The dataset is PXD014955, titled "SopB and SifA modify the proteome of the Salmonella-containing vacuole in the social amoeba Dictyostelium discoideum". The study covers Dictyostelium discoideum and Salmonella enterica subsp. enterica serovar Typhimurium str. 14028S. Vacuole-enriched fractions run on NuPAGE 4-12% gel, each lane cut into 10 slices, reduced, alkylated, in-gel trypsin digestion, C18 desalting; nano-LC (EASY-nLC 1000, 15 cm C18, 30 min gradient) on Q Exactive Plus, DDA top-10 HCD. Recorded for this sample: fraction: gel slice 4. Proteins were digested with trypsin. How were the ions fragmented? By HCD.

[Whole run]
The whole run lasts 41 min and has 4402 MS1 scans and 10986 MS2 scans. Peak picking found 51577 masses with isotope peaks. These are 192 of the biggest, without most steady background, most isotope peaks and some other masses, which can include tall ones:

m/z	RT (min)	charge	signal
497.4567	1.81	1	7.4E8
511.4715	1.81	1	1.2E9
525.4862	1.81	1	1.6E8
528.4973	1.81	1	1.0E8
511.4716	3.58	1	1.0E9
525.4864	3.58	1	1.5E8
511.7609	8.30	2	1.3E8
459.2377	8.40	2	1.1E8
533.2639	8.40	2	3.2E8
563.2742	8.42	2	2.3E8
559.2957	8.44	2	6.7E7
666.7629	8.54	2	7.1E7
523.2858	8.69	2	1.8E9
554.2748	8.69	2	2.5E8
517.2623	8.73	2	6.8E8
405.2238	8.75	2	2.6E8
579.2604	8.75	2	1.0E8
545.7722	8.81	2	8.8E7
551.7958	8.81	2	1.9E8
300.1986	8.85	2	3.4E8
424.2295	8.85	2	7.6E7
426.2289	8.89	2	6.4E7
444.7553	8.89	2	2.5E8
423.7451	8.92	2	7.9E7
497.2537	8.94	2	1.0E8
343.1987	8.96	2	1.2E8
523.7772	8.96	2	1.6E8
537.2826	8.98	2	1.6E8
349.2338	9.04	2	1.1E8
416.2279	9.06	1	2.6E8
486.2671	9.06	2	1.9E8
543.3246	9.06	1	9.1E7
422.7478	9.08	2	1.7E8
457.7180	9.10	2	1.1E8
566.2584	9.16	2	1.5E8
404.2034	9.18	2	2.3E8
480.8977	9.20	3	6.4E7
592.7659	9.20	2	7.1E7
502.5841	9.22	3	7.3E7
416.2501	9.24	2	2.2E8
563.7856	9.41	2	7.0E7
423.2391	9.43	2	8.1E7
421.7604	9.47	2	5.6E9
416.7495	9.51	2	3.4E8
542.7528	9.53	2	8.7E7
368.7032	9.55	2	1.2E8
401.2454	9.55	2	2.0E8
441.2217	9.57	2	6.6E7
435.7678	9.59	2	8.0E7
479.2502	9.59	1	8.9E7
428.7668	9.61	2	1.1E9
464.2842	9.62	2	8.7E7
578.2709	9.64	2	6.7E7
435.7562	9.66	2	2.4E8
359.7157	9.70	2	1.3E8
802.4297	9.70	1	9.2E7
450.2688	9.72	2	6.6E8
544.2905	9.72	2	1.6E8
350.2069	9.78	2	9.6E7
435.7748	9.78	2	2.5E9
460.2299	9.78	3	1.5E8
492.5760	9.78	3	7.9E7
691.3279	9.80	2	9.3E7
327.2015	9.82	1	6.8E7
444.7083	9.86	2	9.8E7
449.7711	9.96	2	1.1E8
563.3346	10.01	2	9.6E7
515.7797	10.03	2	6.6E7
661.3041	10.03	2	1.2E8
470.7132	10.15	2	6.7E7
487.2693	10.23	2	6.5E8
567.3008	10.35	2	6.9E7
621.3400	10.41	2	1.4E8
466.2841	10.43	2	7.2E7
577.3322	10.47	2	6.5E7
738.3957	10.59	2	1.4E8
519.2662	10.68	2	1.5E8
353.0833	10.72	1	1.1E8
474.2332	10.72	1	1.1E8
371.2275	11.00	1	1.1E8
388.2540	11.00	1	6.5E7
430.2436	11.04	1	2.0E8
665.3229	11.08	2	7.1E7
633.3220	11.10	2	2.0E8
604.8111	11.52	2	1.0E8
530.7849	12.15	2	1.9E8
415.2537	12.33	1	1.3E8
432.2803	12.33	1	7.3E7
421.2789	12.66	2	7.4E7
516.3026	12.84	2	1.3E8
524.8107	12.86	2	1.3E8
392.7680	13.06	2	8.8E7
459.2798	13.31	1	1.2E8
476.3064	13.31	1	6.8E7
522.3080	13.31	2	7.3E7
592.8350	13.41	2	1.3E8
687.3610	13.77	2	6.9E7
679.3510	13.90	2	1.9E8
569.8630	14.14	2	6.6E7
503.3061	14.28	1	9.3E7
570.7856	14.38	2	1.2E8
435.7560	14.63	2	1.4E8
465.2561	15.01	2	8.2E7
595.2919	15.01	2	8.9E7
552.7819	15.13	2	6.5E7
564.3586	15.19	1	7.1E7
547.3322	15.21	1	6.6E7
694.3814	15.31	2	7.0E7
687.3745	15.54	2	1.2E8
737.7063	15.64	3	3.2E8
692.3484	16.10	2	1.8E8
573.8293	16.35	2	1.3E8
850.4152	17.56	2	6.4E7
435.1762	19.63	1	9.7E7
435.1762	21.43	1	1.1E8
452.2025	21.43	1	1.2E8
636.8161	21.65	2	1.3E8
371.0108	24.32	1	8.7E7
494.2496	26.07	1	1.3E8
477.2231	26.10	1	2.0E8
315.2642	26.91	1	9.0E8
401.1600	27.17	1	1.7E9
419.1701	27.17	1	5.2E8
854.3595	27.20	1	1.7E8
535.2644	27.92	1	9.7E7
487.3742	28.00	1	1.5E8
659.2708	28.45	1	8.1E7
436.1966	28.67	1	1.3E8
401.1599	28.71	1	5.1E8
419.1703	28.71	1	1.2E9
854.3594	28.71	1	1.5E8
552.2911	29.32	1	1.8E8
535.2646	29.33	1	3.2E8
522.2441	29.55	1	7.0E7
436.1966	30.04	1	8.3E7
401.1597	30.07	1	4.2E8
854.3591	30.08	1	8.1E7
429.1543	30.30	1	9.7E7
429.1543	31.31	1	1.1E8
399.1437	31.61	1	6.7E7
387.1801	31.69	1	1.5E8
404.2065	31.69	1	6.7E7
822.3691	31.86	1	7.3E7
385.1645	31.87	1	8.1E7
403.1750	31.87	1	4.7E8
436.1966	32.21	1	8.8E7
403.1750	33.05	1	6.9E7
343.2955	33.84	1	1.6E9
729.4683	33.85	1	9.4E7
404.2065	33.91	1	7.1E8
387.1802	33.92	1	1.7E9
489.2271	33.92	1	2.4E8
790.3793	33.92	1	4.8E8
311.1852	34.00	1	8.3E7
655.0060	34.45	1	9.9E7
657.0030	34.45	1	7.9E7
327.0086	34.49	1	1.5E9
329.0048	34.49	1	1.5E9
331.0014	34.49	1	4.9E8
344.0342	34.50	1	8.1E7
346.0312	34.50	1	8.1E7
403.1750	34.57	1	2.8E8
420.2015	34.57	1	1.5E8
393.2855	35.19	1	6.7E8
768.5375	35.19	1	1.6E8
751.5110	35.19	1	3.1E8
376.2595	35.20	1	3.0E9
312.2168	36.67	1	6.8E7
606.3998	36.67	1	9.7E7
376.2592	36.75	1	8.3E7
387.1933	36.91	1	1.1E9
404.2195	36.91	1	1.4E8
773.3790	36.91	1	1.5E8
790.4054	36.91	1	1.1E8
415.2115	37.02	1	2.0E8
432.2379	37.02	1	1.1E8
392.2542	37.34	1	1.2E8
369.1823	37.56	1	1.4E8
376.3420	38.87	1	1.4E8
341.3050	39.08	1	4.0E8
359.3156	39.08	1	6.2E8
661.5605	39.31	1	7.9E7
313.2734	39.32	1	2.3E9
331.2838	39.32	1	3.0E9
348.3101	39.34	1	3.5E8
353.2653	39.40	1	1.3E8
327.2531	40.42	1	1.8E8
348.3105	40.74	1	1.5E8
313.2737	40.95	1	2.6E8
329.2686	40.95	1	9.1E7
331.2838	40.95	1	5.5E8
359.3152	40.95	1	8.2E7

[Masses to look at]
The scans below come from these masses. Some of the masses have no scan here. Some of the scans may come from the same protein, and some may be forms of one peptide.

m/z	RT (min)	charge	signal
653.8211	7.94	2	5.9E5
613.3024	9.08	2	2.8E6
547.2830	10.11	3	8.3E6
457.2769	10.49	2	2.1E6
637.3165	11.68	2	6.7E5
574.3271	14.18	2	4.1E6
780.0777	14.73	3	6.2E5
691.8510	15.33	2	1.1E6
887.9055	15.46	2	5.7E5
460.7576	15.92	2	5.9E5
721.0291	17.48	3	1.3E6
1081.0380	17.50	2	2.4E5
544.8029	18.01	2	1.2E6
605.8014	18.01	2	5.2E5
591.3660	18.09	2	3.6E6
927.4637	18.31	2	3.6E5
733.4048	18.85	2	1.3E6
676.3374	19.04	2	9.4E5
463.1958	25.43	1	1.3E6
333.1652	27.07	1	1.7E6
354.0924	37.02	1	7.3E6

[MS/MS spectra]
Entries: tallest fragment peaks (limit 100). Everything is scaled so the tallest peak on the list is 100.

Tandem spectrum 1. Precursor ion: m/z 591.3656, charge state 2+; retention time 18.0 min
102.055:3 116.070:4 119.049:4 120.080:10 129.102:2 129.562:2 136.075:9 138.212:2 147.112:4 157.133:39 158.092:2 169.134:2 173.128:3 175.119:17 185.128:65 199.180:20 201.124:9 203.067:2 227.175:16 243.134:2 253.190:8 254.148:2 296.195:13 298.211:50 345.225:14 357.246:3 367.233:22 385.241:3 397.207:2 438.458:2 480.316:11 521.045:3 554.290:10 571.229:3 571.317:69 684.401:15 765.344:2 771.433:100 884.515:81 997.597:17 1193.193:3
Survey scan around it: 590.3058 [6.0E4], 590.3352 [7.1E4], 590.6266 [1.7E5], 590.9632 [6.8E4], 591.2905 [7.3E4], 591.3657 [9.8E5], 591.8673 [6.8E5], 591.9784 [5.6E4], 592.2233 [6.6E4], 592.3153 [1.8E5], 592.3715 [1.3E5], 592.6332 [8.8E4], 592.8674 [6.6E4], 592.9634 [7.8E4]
Peptide: ALIISIPEGLR
Conf.: 0.99
Alternative assignments: none in contention
Protein: Leucine aminopeptidase (lkhA, P52922)
What each peak is:
* 175.119 = y1
* 345.225 = y3
* 571.317 = y5
* 684.401 = y6
* 771.433 = y7
* 884.515 = y8
* 997.597 = y9
* 185.128 = b2
* 298.211 = b3
* 158.092 = y1-NH3
* 554.290 = y5-NH3
* 480.316 = b5-H2O
* 157.133 = a2
* 173.128 = int. IS-CO
* 199.180 = int. LI-CO
* 201.124 = int. IS
* 227.175 = int. LI
* 397.207 = int. IPEG
* 102.055 = E immonium

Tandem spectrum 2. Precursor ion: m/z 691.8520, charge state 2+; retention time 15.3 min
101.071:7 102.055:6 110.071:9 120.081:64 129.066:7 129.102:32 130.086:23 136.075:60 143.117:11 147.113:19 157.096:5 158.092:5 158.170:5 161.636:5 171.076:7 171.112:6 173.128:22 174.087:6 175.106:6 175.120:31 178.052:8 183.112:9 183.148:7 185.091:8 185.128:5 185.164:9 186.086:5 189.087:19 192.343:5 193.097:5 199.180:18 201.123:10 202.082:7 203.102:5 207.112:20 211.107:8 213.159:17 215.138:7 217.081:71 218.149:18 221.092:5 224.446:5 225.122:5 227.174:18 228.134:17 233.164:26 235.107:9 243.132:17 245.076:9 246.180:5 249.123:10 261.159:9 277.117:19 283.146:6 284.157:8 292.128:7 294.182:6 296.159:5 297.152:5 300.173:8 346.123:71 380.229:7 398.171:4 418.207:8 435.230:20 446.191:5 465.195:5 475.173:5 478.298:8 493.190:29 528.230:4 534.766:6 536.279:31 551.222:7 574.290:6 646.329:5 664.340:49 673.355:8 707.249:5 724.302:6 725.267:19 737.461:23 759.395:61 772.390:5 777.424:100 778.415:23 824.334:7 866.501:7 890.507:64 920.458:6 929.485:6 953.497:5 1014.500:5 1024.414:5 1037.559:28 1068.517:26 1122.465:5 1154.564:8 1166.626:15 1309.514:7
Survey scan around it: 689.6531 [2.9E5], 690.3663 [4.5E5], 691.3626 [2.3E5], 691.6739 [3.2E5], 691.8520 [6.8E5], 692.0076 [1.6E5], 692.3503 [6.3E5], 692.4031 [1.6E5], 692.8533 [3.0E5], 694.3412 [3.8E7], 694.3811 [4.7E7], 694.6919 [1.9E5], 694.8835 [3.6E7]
Peptide: TDEFIIQTPYR
Conf.: 0.99
Alternative assignments: none in contention
Protein: Acyl-coenzyme A oxidase (DDB_G0286669, Q54LF1)
What each peak is:
* 175.120 = y1
* 435.230 = y3
* 536.279 = y4
* 664.340 = y5
* 777.424 = y6
* 890.507 = y7
* 1037.559 = y8
* 1166.626 = y9
* 217.081 = b2
* 346.123 = b3
* 493.190 = b4
* 158.092 = y1-NH3
* 418.207 = y3-NH3
* 646.329 = y5-H2O
* 475.173 = b4-H2O
* 189.087 = a2
* 465.195 = a4
* 199.180 = int. II-CO
* 227.174 = int. II
* 233.164 = int. FI-CO
* 245.076 = int. DE
* 249.123 = int. EF-CO
* 261.159 = int. FI
* 277.117 = int. EF
* 101.071 = Q immonium
* 102.055 = E immonium
* 120.081 = F immonium
* 136.075 = Y immonium

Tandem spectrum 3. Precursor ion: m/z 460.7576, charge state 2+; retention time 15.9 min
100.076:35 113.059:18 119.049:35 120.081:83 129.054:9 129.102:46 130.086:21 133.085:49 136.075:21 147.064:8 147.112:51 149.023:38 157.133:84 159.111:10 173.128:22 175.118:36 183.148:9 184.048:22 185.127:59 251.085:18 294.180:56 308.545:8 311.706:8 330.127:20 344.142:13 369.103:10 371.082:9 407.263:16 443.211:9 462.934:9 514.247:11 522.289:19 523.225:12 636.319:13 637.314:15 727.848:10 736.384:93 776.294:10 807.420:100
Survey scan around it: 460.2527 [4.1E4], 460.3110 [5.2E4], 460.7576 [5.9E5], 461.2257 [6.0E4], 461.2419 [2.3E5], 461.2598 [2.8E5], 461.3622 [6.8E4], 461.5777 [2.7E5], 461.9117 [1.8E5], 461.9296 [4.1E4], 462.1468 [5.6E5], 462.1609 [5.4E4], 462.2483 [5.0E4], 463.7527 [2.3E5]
Peptide: IAVDDLFK
Conf.: 0.99
Alternative assignments: none in contention
Protein: ATP-grasp domain-containing protein (DDB_G0281541, Q54TU1)
What each peak is:
* 147.112 = y1
* 294.180 = y2
* 407.263 = y3
* 522.289 = y4
* 637.314 = y5
* 736.384 = y6
* 807.420 = y7
* 185.127 = b2
* 514.247 = b5
* 129.102 = y1-H2O
* 130.086 = y1-NH3
* 157.133 = a2
* 330.127 = int. VDD
* 344.142 = int. DDL
* 443.211 = int. VDDL
* 120.081 = F immonium

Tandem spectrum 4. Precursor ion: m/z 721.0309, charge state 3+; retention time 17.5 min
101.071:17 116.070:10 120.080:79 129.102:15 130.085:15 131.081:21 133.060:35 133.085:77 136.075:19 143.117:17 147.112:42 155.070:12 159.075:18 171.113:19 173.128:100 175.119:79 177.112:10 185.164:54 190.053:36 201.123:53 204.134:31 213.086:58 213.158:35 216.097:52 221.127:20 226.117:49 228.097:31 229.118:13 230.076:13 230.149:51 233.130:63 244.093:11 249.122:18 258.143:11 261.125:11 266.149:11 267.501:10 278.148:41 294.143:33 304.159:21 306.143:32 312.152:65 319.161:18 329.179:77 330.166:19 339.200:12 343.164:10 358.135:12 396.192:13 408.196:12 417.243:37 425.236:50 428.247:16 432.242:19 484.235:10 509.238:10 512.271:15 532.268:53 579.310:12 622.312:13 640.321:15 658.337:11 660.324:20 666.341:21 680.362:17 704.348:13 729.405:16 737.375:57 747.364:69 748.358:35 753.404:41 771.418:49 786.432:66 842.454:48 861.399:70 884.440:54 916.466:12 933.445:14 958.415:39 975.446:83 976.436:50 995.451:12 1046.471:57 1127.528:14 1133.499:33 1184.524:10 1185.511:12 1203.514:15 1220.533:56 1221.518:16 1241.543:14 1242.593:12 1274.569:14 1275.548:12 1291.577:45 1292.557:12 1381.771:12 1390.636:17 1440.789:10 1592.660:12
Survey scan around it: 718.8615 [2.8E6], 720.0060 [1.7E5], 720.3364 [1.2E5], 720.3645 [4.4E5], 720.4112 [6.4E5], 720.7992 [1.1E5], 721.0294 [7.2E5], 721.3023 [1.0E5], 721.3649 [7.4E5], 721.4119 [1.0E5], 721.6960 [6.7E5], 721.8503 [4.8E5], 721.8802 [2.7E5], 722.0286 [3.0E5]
Peptide: ETVLSQLVASSANNSQDLER
Conf.: 0.99
Alternative assignments: none in contention
Protein: Peptidase S49 domain-containing protein (DDB_G0278333, Q54YA6)
What each peak is:
* 175.119 = y1
* 304.159 = y2
* 417.243 = y3
* 532.268 = y4
* 660.324 = y5
* 747.364 = y6
* 861.399 = y7
* 975.446 = y8
* 1046.471 = y9
* 1133.499 = y10
* 1220.533 = y11
* 1291.577 = y12
* 1390.636 = y13
* 916.466 = y17++
* 330.166 = b3
* 658.337 = b6
* 771.418 = b7
* 958.415 = y8-NH3
* 1203.514 = y11-NH3
* 1274.569 = y12-NH3
* 213.086 = b2-H2O
* 312.152 = b3-H2O
* 425.236 = b4-H2O
* 512.271 = b5-H2O
* 640.321 = b6-H2O
* 753.404 = b7-H2O
* 258.143 = int. VAS
* 329.179 = int. LSQ
* 428.247 = int. VLSQ
* 101.071 = Q immonium

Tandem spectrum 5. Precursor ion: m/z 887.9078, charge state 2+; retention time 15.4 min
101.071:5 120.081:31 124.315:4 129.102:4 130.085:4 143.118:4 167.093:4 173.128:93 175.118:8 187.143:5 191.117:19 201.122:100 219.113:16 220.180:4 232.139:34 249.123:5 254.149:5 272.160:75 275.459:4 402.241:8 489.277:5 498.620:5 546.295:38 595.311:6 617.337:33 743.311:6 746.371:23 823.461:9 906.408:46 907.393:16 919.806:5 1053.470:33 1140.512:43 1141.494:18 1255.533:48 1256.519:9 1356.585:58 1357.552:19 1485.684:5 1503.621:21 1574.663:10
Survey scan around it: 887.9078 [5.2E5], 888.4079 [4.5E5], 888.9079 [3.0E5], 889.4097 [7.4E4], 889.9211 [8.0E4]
Peptide: TVAFTDSFC(+57.02)EAGSGIGR
Conf.: 0.99
Alternative assignments: none in contention
Protein: Peptidase S49 domain-containing protein (DDB_G0278333, Q54YA6)
What each peak is:
* 175.118 = y1
* 232.139 = y2
* 402.241 = y4
* 489.277 = y5
* 546.295 = y6
* 617.337 = y7
* 746.371 = y8
* 906.408 = y9
* 1053.470 = y10
* 1140.512 = y11
* 1255.533 = y12
* 1356.585 = y13
* 1574.663 = y15
* 201.122 = b2
* 272.160 = b3
* 743.311 = y14-H2O++
* 254.149 = b3-H2O
* 173.128 = a2
* 191.117 = int. AF-CO
* 219.113 = int. AF
* 249.123 = int. FT
* 120.081 = F immonium

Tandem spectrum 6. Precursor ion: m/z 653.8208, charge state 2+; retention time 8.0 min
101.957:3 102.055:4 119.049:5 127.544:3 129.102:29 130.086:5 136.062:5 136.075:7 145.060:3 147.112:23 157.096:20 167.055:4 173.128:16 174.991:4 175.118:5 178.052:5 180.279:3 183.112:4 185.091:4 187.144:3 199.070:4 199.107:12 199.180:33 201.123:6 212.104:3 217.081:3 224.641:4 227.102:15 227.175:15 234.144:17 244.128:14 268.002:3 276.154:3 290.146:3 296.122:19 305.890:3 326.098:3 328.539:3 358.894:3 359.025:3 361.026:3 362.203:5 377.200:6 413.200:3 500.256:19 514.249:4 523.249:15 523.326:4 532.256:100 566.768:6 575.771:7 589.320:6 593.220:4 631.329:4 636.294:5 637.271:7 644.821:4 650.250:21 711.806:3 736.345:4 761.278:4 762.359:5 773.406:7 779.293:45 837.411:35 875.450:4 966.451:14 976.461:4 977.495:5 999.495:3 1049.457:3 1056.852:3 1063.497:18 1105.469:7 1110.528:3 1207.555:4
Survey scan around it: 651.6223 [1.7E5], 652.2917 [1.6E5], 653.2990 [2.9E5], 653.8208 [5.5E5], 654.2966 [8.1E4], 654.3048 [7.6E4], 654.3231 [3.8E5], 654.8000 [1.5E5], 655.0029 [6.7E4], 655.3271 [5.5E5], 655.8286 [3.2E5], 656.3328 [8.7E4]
Peptide: VGSPETM(+15.99)NLQSK
Conf.: 0.99
Alternative assignments: none in contention
Protein: Protein transport protein SEC23 (sec23, Q54T59)
What each peak is:
* 147.112 = y1
* 234.144 = y2
* 362.203 = y3
* 837.411 = y7
* 966.451 = y8
* 1063.497 = y9
* 532.256 = y9++
* 575.771 = y10++
* 1207.555 = y11
* 157.096 = b2
* 244.128 = b3
* 130.086 = y1-NH3
* 773.406 = y7-CH4SO
* 500.256 = y9-CH4SO++
* 523.249 = y9-H2O++
* 566.768 = y10-H2O++
* 129.102 = a2
* 145.060 = int. GS
* 185.091 = int. SP
* 199.107 = int. PE-CO
* 227.102 = int. PE
* 102.055 = E immonium

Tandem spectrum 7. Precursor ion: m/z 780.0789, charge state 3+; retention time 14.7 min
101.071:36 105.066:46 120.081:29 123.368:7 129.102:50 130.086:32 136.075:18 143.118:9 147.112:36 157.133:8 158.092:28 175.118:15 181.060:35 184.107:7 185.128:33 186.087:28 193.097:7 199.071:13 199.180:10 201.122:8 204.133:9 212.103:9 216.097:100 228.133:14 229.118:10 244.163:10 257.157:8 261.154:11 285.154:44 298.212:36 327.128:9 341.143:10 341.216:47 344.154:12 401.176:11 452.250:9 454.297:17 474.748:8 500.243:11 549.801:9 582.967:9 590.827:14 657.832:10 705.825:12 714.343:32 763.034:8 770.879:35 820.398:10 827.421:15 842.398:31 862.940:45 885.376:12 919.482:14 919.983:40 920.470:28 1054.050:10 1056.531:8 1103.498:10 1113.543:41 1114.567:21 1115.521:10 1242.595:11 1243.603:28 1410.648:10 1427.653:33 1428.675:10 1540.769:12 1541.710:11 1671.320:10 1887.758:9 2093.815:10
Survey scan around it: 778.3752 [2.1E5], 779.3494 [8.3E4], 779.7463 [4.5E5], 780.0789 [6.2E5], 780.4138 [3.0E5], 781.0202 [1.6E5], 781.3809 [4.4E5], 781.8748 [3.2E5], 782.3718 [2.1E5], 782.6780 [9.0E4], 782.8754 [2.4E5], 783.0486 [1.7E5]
Peptide: SQQGVIALINAEGTIHQGTSANK via the M+1 peak
Conf.: 0.99
Alternative assignments: none in contention
Protein: Peptidase S49 domain-containing protein (DDB_G0278333, Q54YA6)
What each peak is:
* 147.112 = y1
* 261.154 = y2
* 842.398 = y8
* 1056.531 = y10
* 1113.543 = y11
* 1242.595 = y12
* 1427.653 = y14
* 714.343 = y14++
* 1540.769 = y15
* 770.879 = y15++
* 827.421 = y16++
* 862.940 = y17++
* 919.482 = y18++
* 216.097 = b2
* 344.154 = b3
* 401.176 = b4
* 500.243 = b5
* 129.102 = y1-H2O
* 130.086 = y1-NH3
* 1410.648 = y14-NH3
* 705.825 = y14-NH3++
* 199.071 = b2-NH3
* 327.128 = b3-NH3
* 285.154 = int. QGV
* 298.212 = int. IAL
* 341.216 = int. LIN
* 101.071 = Q immonium
* 919.983 = y18++ 13C
* 1243.603 = y12 13C

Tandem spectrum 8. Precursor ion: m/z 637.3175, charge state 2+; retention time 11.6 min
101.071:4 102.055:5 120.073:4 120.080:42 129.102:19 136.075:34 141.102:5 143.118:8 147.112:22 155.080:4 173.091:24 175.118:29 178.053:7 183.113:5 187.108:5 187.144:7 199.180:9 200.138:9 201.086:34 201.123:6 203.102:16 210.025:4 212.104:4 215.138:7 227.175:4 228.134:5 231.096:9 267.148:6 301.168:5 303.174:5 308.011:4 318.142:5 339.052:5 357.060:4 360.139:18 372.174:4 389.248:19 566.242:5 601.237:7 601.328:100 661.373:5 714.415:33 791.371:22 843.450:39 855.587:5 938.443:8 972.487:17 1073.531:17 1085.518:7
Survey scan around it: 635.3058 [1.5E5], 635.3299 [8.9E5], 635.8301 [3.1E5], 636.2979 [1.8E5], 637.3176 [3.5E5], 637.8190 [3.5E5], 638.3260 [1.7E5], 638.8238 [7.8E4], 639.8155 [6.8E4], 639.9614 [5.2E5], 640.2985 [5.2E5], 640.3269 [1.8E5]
Peptide: AETEELPDITR
Conf.: 0.99
Alternative assignments: none in contention
Protein: Protein transport protein SEC23 (sec23, Q54T59)
What each peak is:
* 175.118 = y1
* 389.248 = y3
* 601.328 = y5
* 301.168 = y5++
* 714.415 = y6
* 843.450 = y7
* 972.487 = y8
* 1073.531 = y9
* 201.086 = b2
* 173.091 = a2
* 187.144 = int. IT-CO
* 203.102 = int. ET-CO
* 215.138 = int. IT
* 231.096 = int. ET
* 360.139 = int. ETE
* 372.174 = int. EEL
* 102.055 = E immonium

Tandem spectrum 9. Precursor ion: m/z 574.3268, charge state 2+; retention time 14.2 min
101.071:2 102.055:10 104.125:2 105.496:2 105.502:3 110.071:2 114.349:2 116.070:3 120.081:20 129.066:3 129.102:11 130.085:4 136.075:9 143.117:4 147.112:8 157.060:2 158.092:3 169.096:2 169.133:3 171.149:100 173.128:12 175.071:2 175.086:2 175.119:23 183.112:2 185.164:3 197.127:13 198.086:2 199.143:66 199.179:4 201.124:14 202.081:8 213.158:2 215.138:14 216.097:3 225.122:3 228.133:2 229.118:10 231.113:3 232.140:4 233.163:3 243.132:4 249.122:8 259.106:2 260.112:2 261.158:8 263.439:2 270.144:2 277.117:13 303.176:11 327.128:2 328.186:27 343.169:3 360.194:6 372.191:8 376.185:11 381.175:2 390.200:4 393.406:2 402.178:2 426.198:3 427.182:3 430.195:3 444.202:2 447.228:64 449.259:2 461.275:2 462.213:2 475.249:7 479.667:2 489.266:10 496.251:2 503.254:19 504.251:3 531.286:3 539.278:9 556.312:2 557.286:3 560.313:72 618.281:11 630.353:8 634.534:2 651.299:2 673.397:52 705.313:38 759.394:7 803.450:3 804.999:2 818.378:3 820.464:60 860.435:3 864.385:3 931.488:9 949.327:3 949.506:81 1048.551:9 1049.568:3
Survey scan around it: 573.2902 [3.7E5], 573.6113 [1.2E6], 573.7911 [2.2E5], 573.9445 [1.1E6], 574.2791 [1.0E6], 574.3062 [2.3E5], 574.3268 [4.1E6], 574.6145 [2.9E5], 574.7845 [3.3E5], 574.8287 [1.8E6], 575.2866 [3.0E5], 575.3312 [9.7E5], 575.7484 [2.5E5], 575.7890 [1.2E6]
Peptide: VVEFLISQGR
Conf.: 0.99
Alternative assignments: none in contention
Protein: Leucine aminopeptidase (lkhA, P52922)
What each peak is:
* 175.119 = y1
* 232.140 = y2
* 360.194 = y3
* 447.228 = y4
* 560.313 = y5
* 673.397 = y6
* 820.464 = y7
* 949.506 = y8
* 199.143 = b2
* 328.186 = b3
* 475.249 = b4
* 158.092 = y1-NH3
* 343.169 = y3-NH3
* 931.488 = y8-H2O
* 171.149 = a2
* 173.128 = int. IS-CO
* 183.112 = int. IS-H2O
* 198.086 = int. SQ-H2O
* 201.124 = int. IS
* 216.097 = int. SQ
* 229.118 = int. VE
* 233.163 = int. FL-CO
* 249.122 = int. EF-CO
* 259.106 = int. EF-H2O
* 261.158 = int. FL
* 277.117 = int. EF
* 372.191 = int. EFL-H2O
* 376.185 = int. VEF
* 390.200 = int. EFL
* 461.275 = int. FLIS
* 489.266 = int. VEFL
* 101.071 = Q immonium
* 102.055 = E immonium
* 120.081 = F immonium

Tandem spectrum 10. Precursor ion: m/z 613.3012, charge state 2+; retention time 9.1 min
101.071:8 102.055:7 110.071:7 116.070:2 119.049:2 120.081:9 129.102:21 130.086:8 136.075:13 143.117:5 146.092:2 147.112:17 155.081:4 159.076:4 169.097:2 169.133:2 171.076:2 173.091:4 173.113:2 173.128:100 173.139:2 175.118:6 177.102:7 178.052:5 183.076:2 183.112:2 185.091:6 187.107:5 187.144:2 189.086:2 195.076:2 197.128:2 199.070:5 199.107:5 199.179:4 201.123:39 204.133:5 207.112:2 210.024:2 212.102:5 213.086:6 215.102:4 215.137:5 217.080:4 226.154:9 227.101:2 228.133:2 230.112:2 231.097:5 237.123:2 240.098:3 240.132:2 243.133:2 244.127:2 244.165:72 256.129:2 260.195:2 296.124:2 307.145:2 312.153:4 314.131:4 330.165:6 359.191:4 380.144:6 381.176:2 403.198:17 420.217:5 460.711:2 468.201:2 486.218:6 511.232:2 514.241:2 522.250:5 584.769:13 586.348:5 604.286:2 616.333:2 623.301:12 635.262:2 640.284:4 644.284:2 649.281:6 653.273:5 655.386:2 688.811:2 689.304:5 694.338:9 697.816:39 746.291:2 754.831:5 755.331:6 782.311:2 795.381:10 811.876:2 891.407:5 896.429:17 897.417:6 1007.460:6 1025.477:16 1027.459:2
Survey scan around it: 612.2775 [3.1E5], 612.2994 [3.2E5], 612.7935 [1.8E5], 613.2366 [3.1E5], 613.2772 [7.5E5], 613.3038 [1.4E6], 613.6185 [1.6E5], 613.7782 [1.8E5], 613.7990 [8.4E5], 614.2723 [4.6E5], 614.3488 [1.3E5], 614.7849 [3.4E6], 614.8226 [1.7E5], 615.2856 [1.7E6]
Peptide: SLETTATYDPK
Conf.: 0.99
Alternative assignments: none in contention
Protein: Acyl-coenzyme A oxidase (DDB_G0286669, Q54LF1)
What each peak is:
* 147.112 = y1
* 244.165 = y2
* 359.191 = y3
* 522.250 = y4
* 623.301 = y5
* 312.153 = y5++
* 694.338 = y6
* 795.381 = y7
* 896.429 = y8
* 1025.477 = y9
* 201.123 = b2
* 330.165 = b3
* 129.102 = y1-H2O
* 130.086 = y1-NH3
* 226.154 = y2-H2O
* 1007.460 = y9-H2O
* 183.112 = b2-H2O
* 173.128 = a2
* 155.081 = int. TA-H2O
* 173.091 = int. TA
* 185.091 = int. DP-CO
* 213.086 = int. DP
* 215.137 = int. LE-CO
* 231.097 = int. ET
* 243.133 = int. LE
* 380.144 = int. TYD
* 102.055 = E immonium
* 136.075 = Y immonium

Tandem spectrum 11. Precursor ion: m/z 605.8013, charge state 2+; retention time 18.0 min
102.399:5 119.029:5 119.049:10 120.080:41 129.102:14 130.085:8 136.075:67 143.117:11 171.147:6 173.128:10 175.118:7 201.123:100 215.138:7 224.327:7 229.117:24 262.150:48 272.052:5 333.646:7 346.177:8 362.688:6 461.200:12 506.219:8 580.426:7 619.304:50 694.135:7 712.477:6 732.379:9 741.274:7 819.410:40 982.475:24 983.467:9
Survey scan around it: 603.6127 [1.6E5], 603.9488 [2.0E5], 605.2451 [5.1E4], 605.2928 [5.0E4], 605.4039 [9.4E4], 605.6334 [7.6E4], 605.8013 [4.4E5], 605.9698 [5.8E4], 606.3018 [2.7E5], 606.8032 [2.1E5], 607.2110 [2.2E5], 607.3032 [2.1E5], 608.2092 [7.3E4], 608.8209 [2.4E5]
Peptide: DIYSIIEDSR
Conf.: 0.99
Alternative assignments: none in contention
Protein: GATOR2 complex protein MIOS (mios, Q551B5)
What each peak is:
* 175.118 = y1
* 262.150 = y2
* 506.219 = y4
* 619.304 = y5
* 732.379 = y6
* 819.410 = y7
* 982.475 = y8
* 229.117 = b2
* 461.200 = b4-H2O
* 201.123 = a2
* 136.075 = Y immonium

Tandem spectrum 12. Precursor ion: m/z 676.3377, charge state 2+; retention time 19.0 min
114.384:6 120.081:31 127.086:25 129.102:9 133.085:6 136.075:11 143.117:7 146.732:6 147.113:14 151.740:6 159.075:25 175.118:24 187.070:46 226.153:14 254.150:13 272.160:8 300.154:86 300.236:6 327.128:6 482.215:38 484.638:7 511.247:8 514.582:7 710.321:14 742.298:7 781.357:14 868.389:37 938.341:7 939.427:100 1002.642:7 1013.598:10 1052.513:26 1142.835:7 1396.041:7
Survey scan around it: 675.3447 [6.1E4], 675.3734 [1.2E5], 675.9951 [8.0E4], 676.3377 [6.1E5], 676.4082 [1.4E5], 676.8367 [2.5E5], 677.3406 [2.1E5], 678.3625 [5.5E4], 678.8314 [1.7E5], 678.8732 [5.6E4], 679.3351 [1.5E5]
Peptide: DALIASALDFC(+57.02)R
Conf.: 0.99
Alternative assignments: none in contention
Protein: J domain-containing protein (dnajc13, Q54LZ3)
What each peak is:
* 175.118 = y1
* 482.215 = y3
* 710.321 = y5
* 781.357 = y6
* 868.389 = y7
* 939.427 = y8
* 1052.513 = y9
* 187.070 = b2
* 300.154 = b3
* 159.075 = a2
* 272.160 = a3
* 120.081 = F immonium

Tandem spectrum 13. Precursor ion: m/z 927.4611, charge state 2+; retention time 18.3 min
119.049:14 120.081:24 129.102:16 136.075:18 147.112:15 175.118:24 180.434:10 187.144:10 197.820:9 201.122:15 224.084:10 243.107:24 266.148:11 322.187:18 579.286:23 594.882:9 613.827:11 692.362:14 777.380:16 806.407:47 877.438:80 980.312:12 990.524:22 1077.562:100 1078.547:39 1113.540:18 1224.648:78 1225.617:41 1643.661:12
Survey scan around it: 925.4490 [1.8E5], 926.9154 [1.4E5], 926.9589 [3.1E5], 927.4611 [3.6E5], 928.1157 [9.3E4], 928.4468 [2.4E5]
Peptide: LSGENQFSLANIQEFR via the M+1 peak
Conf.: 0.95
Alternative assignments: none in contention
Protein: Peptidase S49 domain-containing protein (DDB_G0278333, Q54YA6)
What each peak is:
* 175.118 = y1
* 322.187 = y2
* 579.286 = y4
* 692.362 = y5
* 806.407 = y6
* 877.438 = y7
* 990.524 = y8
* 1077.562 = y9
* 1224.648 = y10
* 201.122 = b2
* 243.107 = int. NQ
* 120.081 = F immonium

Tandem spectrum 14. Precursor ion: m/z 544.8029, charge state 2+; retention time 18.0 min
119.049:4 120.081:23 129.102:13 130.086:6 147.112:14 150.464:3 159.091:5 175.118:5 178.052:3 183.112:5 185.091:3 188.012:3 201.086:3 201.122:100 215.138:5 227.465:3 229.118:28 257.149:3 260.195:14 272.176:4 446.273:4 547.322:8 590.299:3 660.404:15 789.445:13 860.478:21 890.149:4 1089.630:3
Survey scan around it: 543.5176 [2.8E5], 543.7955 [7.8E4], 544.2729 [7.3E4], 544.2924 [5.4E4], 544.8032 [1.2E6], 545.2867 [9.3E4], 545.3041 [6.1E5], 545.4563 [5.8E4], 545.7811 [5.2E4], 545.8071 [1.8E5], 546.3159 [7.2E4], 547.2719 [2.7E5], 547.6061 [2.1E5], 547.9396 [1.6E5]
Peptide: DLAEITWIK
Conf.: 0.99
Alternative assignments: none in contention
Protein: Leucine aminopeptidase (lkhA, P52922)
What each peak is:
* 147.112 = y1
* 260.195 = y2
* 446.273 = y3
* 547.322 = y4
* 660.404 = y5
* 789.445 = y6
* 860.478 = y7
* 229.118 = b2
* 129.102 = y1-H2O
* 130.086 = y1-NH3
* 201.122 = a2
* 201.086 = int. AE
* 215.138 = int. IT
* 159.091 = W immonium

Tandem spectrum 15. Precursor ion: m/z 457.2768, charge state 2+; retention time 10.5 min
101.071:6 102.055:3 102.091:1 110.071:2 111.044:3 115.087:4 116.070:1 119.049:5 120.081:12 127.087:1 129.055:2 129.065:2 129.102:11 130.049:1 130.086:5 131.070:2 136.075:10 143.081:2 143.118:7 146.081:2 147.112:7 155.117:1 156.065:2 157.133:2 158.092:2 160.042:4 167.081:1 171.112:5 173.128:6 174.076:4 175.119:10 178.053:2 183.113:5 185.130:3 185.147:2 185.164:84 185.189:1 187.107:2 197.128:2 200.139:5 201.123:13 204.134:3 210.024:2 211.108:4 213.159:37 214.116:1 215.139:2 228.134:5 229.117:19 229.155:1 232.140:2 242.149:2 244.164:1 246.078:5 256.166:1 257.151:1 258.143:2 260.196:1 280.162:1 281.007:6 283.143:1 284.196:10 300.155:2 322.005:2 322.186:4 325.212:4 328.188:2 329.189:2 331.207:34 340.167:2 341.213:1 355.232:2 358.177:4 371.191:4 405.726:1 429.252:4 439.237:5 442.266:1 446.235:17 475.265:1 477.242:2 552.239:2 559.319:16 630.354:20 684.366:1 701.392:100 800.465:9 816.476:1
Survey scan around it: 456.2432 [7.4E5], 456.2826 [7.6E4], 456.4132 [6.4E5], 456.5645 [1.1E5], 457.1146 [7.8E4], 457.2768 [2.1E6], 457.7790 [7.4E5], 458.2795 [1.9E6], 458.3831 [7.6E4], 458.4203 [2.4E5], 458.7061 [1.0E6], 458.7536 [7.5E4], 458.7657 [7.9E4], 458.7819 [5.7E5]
Peptide: LVAAIDVGR
Conf.: 0.99
Alternative assignments: none in contention
Protein: Acyl-coenzyme A oxidase (DDB_G0286669, Q54LF1)
What each peak is:
* 175.119 = y1
* 232.140 = y2
* 331.207 = y3
* 446.235 = y4
* 559.319 = y5
* 280.162 = y5++
* 630.354 = y6
* 701.392 = y7
* 800.465 = y8
* 213.159 = b2
* 284.196 = b3
* 355.232 = b4
* 158.092 = y1-NH3
* 684.366 = y7-NH3
* 185.164 = a2
* 115.087 = int. AA-CO
* 143.081 = int. AA
* 143.118 = int. VA-CO
* 157.133 = int. AI-CO
* 171.112 = int. VA
* 185.130 = int. AI
* 201.123 = int. ID-CO
* 229.117 = int. ID
* 242.149 = int. VAA
* 256.166 = int. AAI
* 300.155 = int. AID
* 328.188 = int. IDV
* 371.191 = int. AAID

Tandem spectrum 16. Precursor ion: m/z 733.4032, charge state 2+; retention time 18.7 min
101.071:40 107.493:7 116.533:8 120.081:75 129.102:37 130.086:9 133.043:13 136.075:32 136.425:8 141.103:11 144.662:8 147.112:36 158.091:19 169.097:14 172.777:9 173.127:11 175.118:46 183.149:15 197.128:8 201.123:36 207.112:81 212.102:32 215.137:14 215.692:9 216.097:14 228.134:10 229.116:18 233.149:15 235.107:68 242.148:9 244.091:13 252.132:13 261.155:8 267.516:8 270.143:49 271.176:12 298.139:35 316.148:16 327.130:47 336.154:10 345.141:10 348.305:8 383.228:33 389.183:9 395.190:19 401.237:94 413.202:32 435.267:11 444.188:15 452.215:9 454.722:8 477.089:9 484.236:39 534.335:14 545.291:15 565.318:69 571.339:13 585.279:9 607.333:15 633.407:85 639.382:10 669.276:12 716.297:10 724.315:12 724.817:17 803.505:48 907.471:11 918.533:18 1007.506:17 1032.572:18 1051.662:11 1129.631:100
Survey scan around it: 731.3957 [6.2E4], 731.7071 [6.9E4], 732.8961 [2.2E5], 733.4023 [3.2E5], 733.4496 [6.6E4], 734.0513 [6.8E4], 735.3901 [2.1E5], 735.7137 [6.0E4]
Peptide: SFTPNDGIVVFIR via the M+1 peak
Conf.: 0.90
Alternative assignments: none in contention
Protein: Fucosyltransferase (fut9, Q54BB7)
What each peak is:
* 175.118 = y1
* 435.267 = y3
* 534.335 = y4
* 633.407 = y5
* 803.505 = y7
* 918.533 = y8
* 1032.572 = y9
* 1129.631 = y10
* 565.318 = y10++
* 235.107 = b2
* 336.154 = b3
* 158.091 = y1-NH3
* 271.176 = y2-NH3
* 607.333 = y11-NH3++
* 207.112 = a2
* 327.130 = int. PND
* 120.081 = F immonium

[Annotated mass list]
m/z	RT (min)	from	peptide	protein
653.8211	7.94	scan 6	VGSPETM(+15.99)NLQSK	sec23
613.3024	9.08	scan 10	SLETTATYDPK	Acyl-coenzyme A oxidase (Q54LF1)
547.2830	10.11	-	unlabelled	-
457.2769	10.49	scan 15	LVAAIDVGR	Acyl-coenzyme A oxidase (Q54LF1)
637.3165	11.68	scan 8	AETEELPDITR	sec23
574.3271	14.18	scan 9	VVEFLISQGR	lkhA
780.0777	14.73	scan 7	SQQGVIALINAEGTIHQGTSANK via the M+1 peak	Peptidase S49 domain-containing protein (Q54YA6)
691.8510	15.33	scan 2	TDEFIIQTPYR	Acyl-coenzyme A oxidase (Q54LF1)
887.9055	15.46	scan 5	TVAFTDSFC(+57.02)EAGSGIGR	Peptidase S49 domain-containing protein (Q54YA6)
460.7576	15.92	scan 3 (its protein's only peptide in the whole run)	IAVDDLFK	ATP-grasp domain-containing protein (Q54TU1) (rests on one peptide)
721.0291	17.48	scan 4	ETVLSQLVASSANNSQDLER	Peptidase S49 domain-containing protein (Q54YA6)
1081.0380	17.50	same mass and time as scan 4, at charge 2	ETVLSQLVASSANNSQDLER	Peptidase S49 domain-containing protein (Q54YA6)
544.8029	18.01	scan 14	DLAEITWIK	lkhA
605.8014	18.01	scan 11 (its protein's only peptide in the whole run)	DIYSIIEDSR	mios (rests on one peptide)
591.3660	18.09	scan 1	ALIISIPEGLR	lkhA
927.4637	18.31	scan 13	LSGENQFSLANIQEFR via the M+1 peak	Peptidase S49 domain-containing protein (Q54YA6)
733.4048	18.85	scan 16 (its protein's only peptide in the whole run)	SFTPNDGIVVFIR via the M+1 peak	fut9 (rests on one peptide)
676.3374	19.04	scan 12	DALIASALDFC(+57.02)R	dnajc13
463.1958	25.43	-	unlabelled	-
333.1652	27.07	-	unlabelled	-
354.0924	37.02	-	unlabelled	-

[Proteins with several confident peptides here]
- Scans 1, 9 and 14: 3 peptides of Leucine aminopeptidase (lkhA, P52922). These scans cover residues 82-92, 468-476 and 553-562 of its 606 residues.
- Scans 2, 10 and 15: 3 peptides of Acyl-coenzyme A oxidase (DDB_G0286669, Q54LF1). These scans cover residues 169-190 and 425-433 of its 667 residues.
- Scans 4, 5, 7 and 13: 4 peptides of Peptidase S49 domain-containing protein (DDB_G0278333, Q54YA6). These scans cover residues 113-128, 141-157, 319-341 and 564-583 of its 649 residues.
- Scans 6 and 8: 2 peptides of Protein transport protein SEC23 (sec23, Q54T59). These scans cover residues 202-213 and 521-531 of its 750 residues.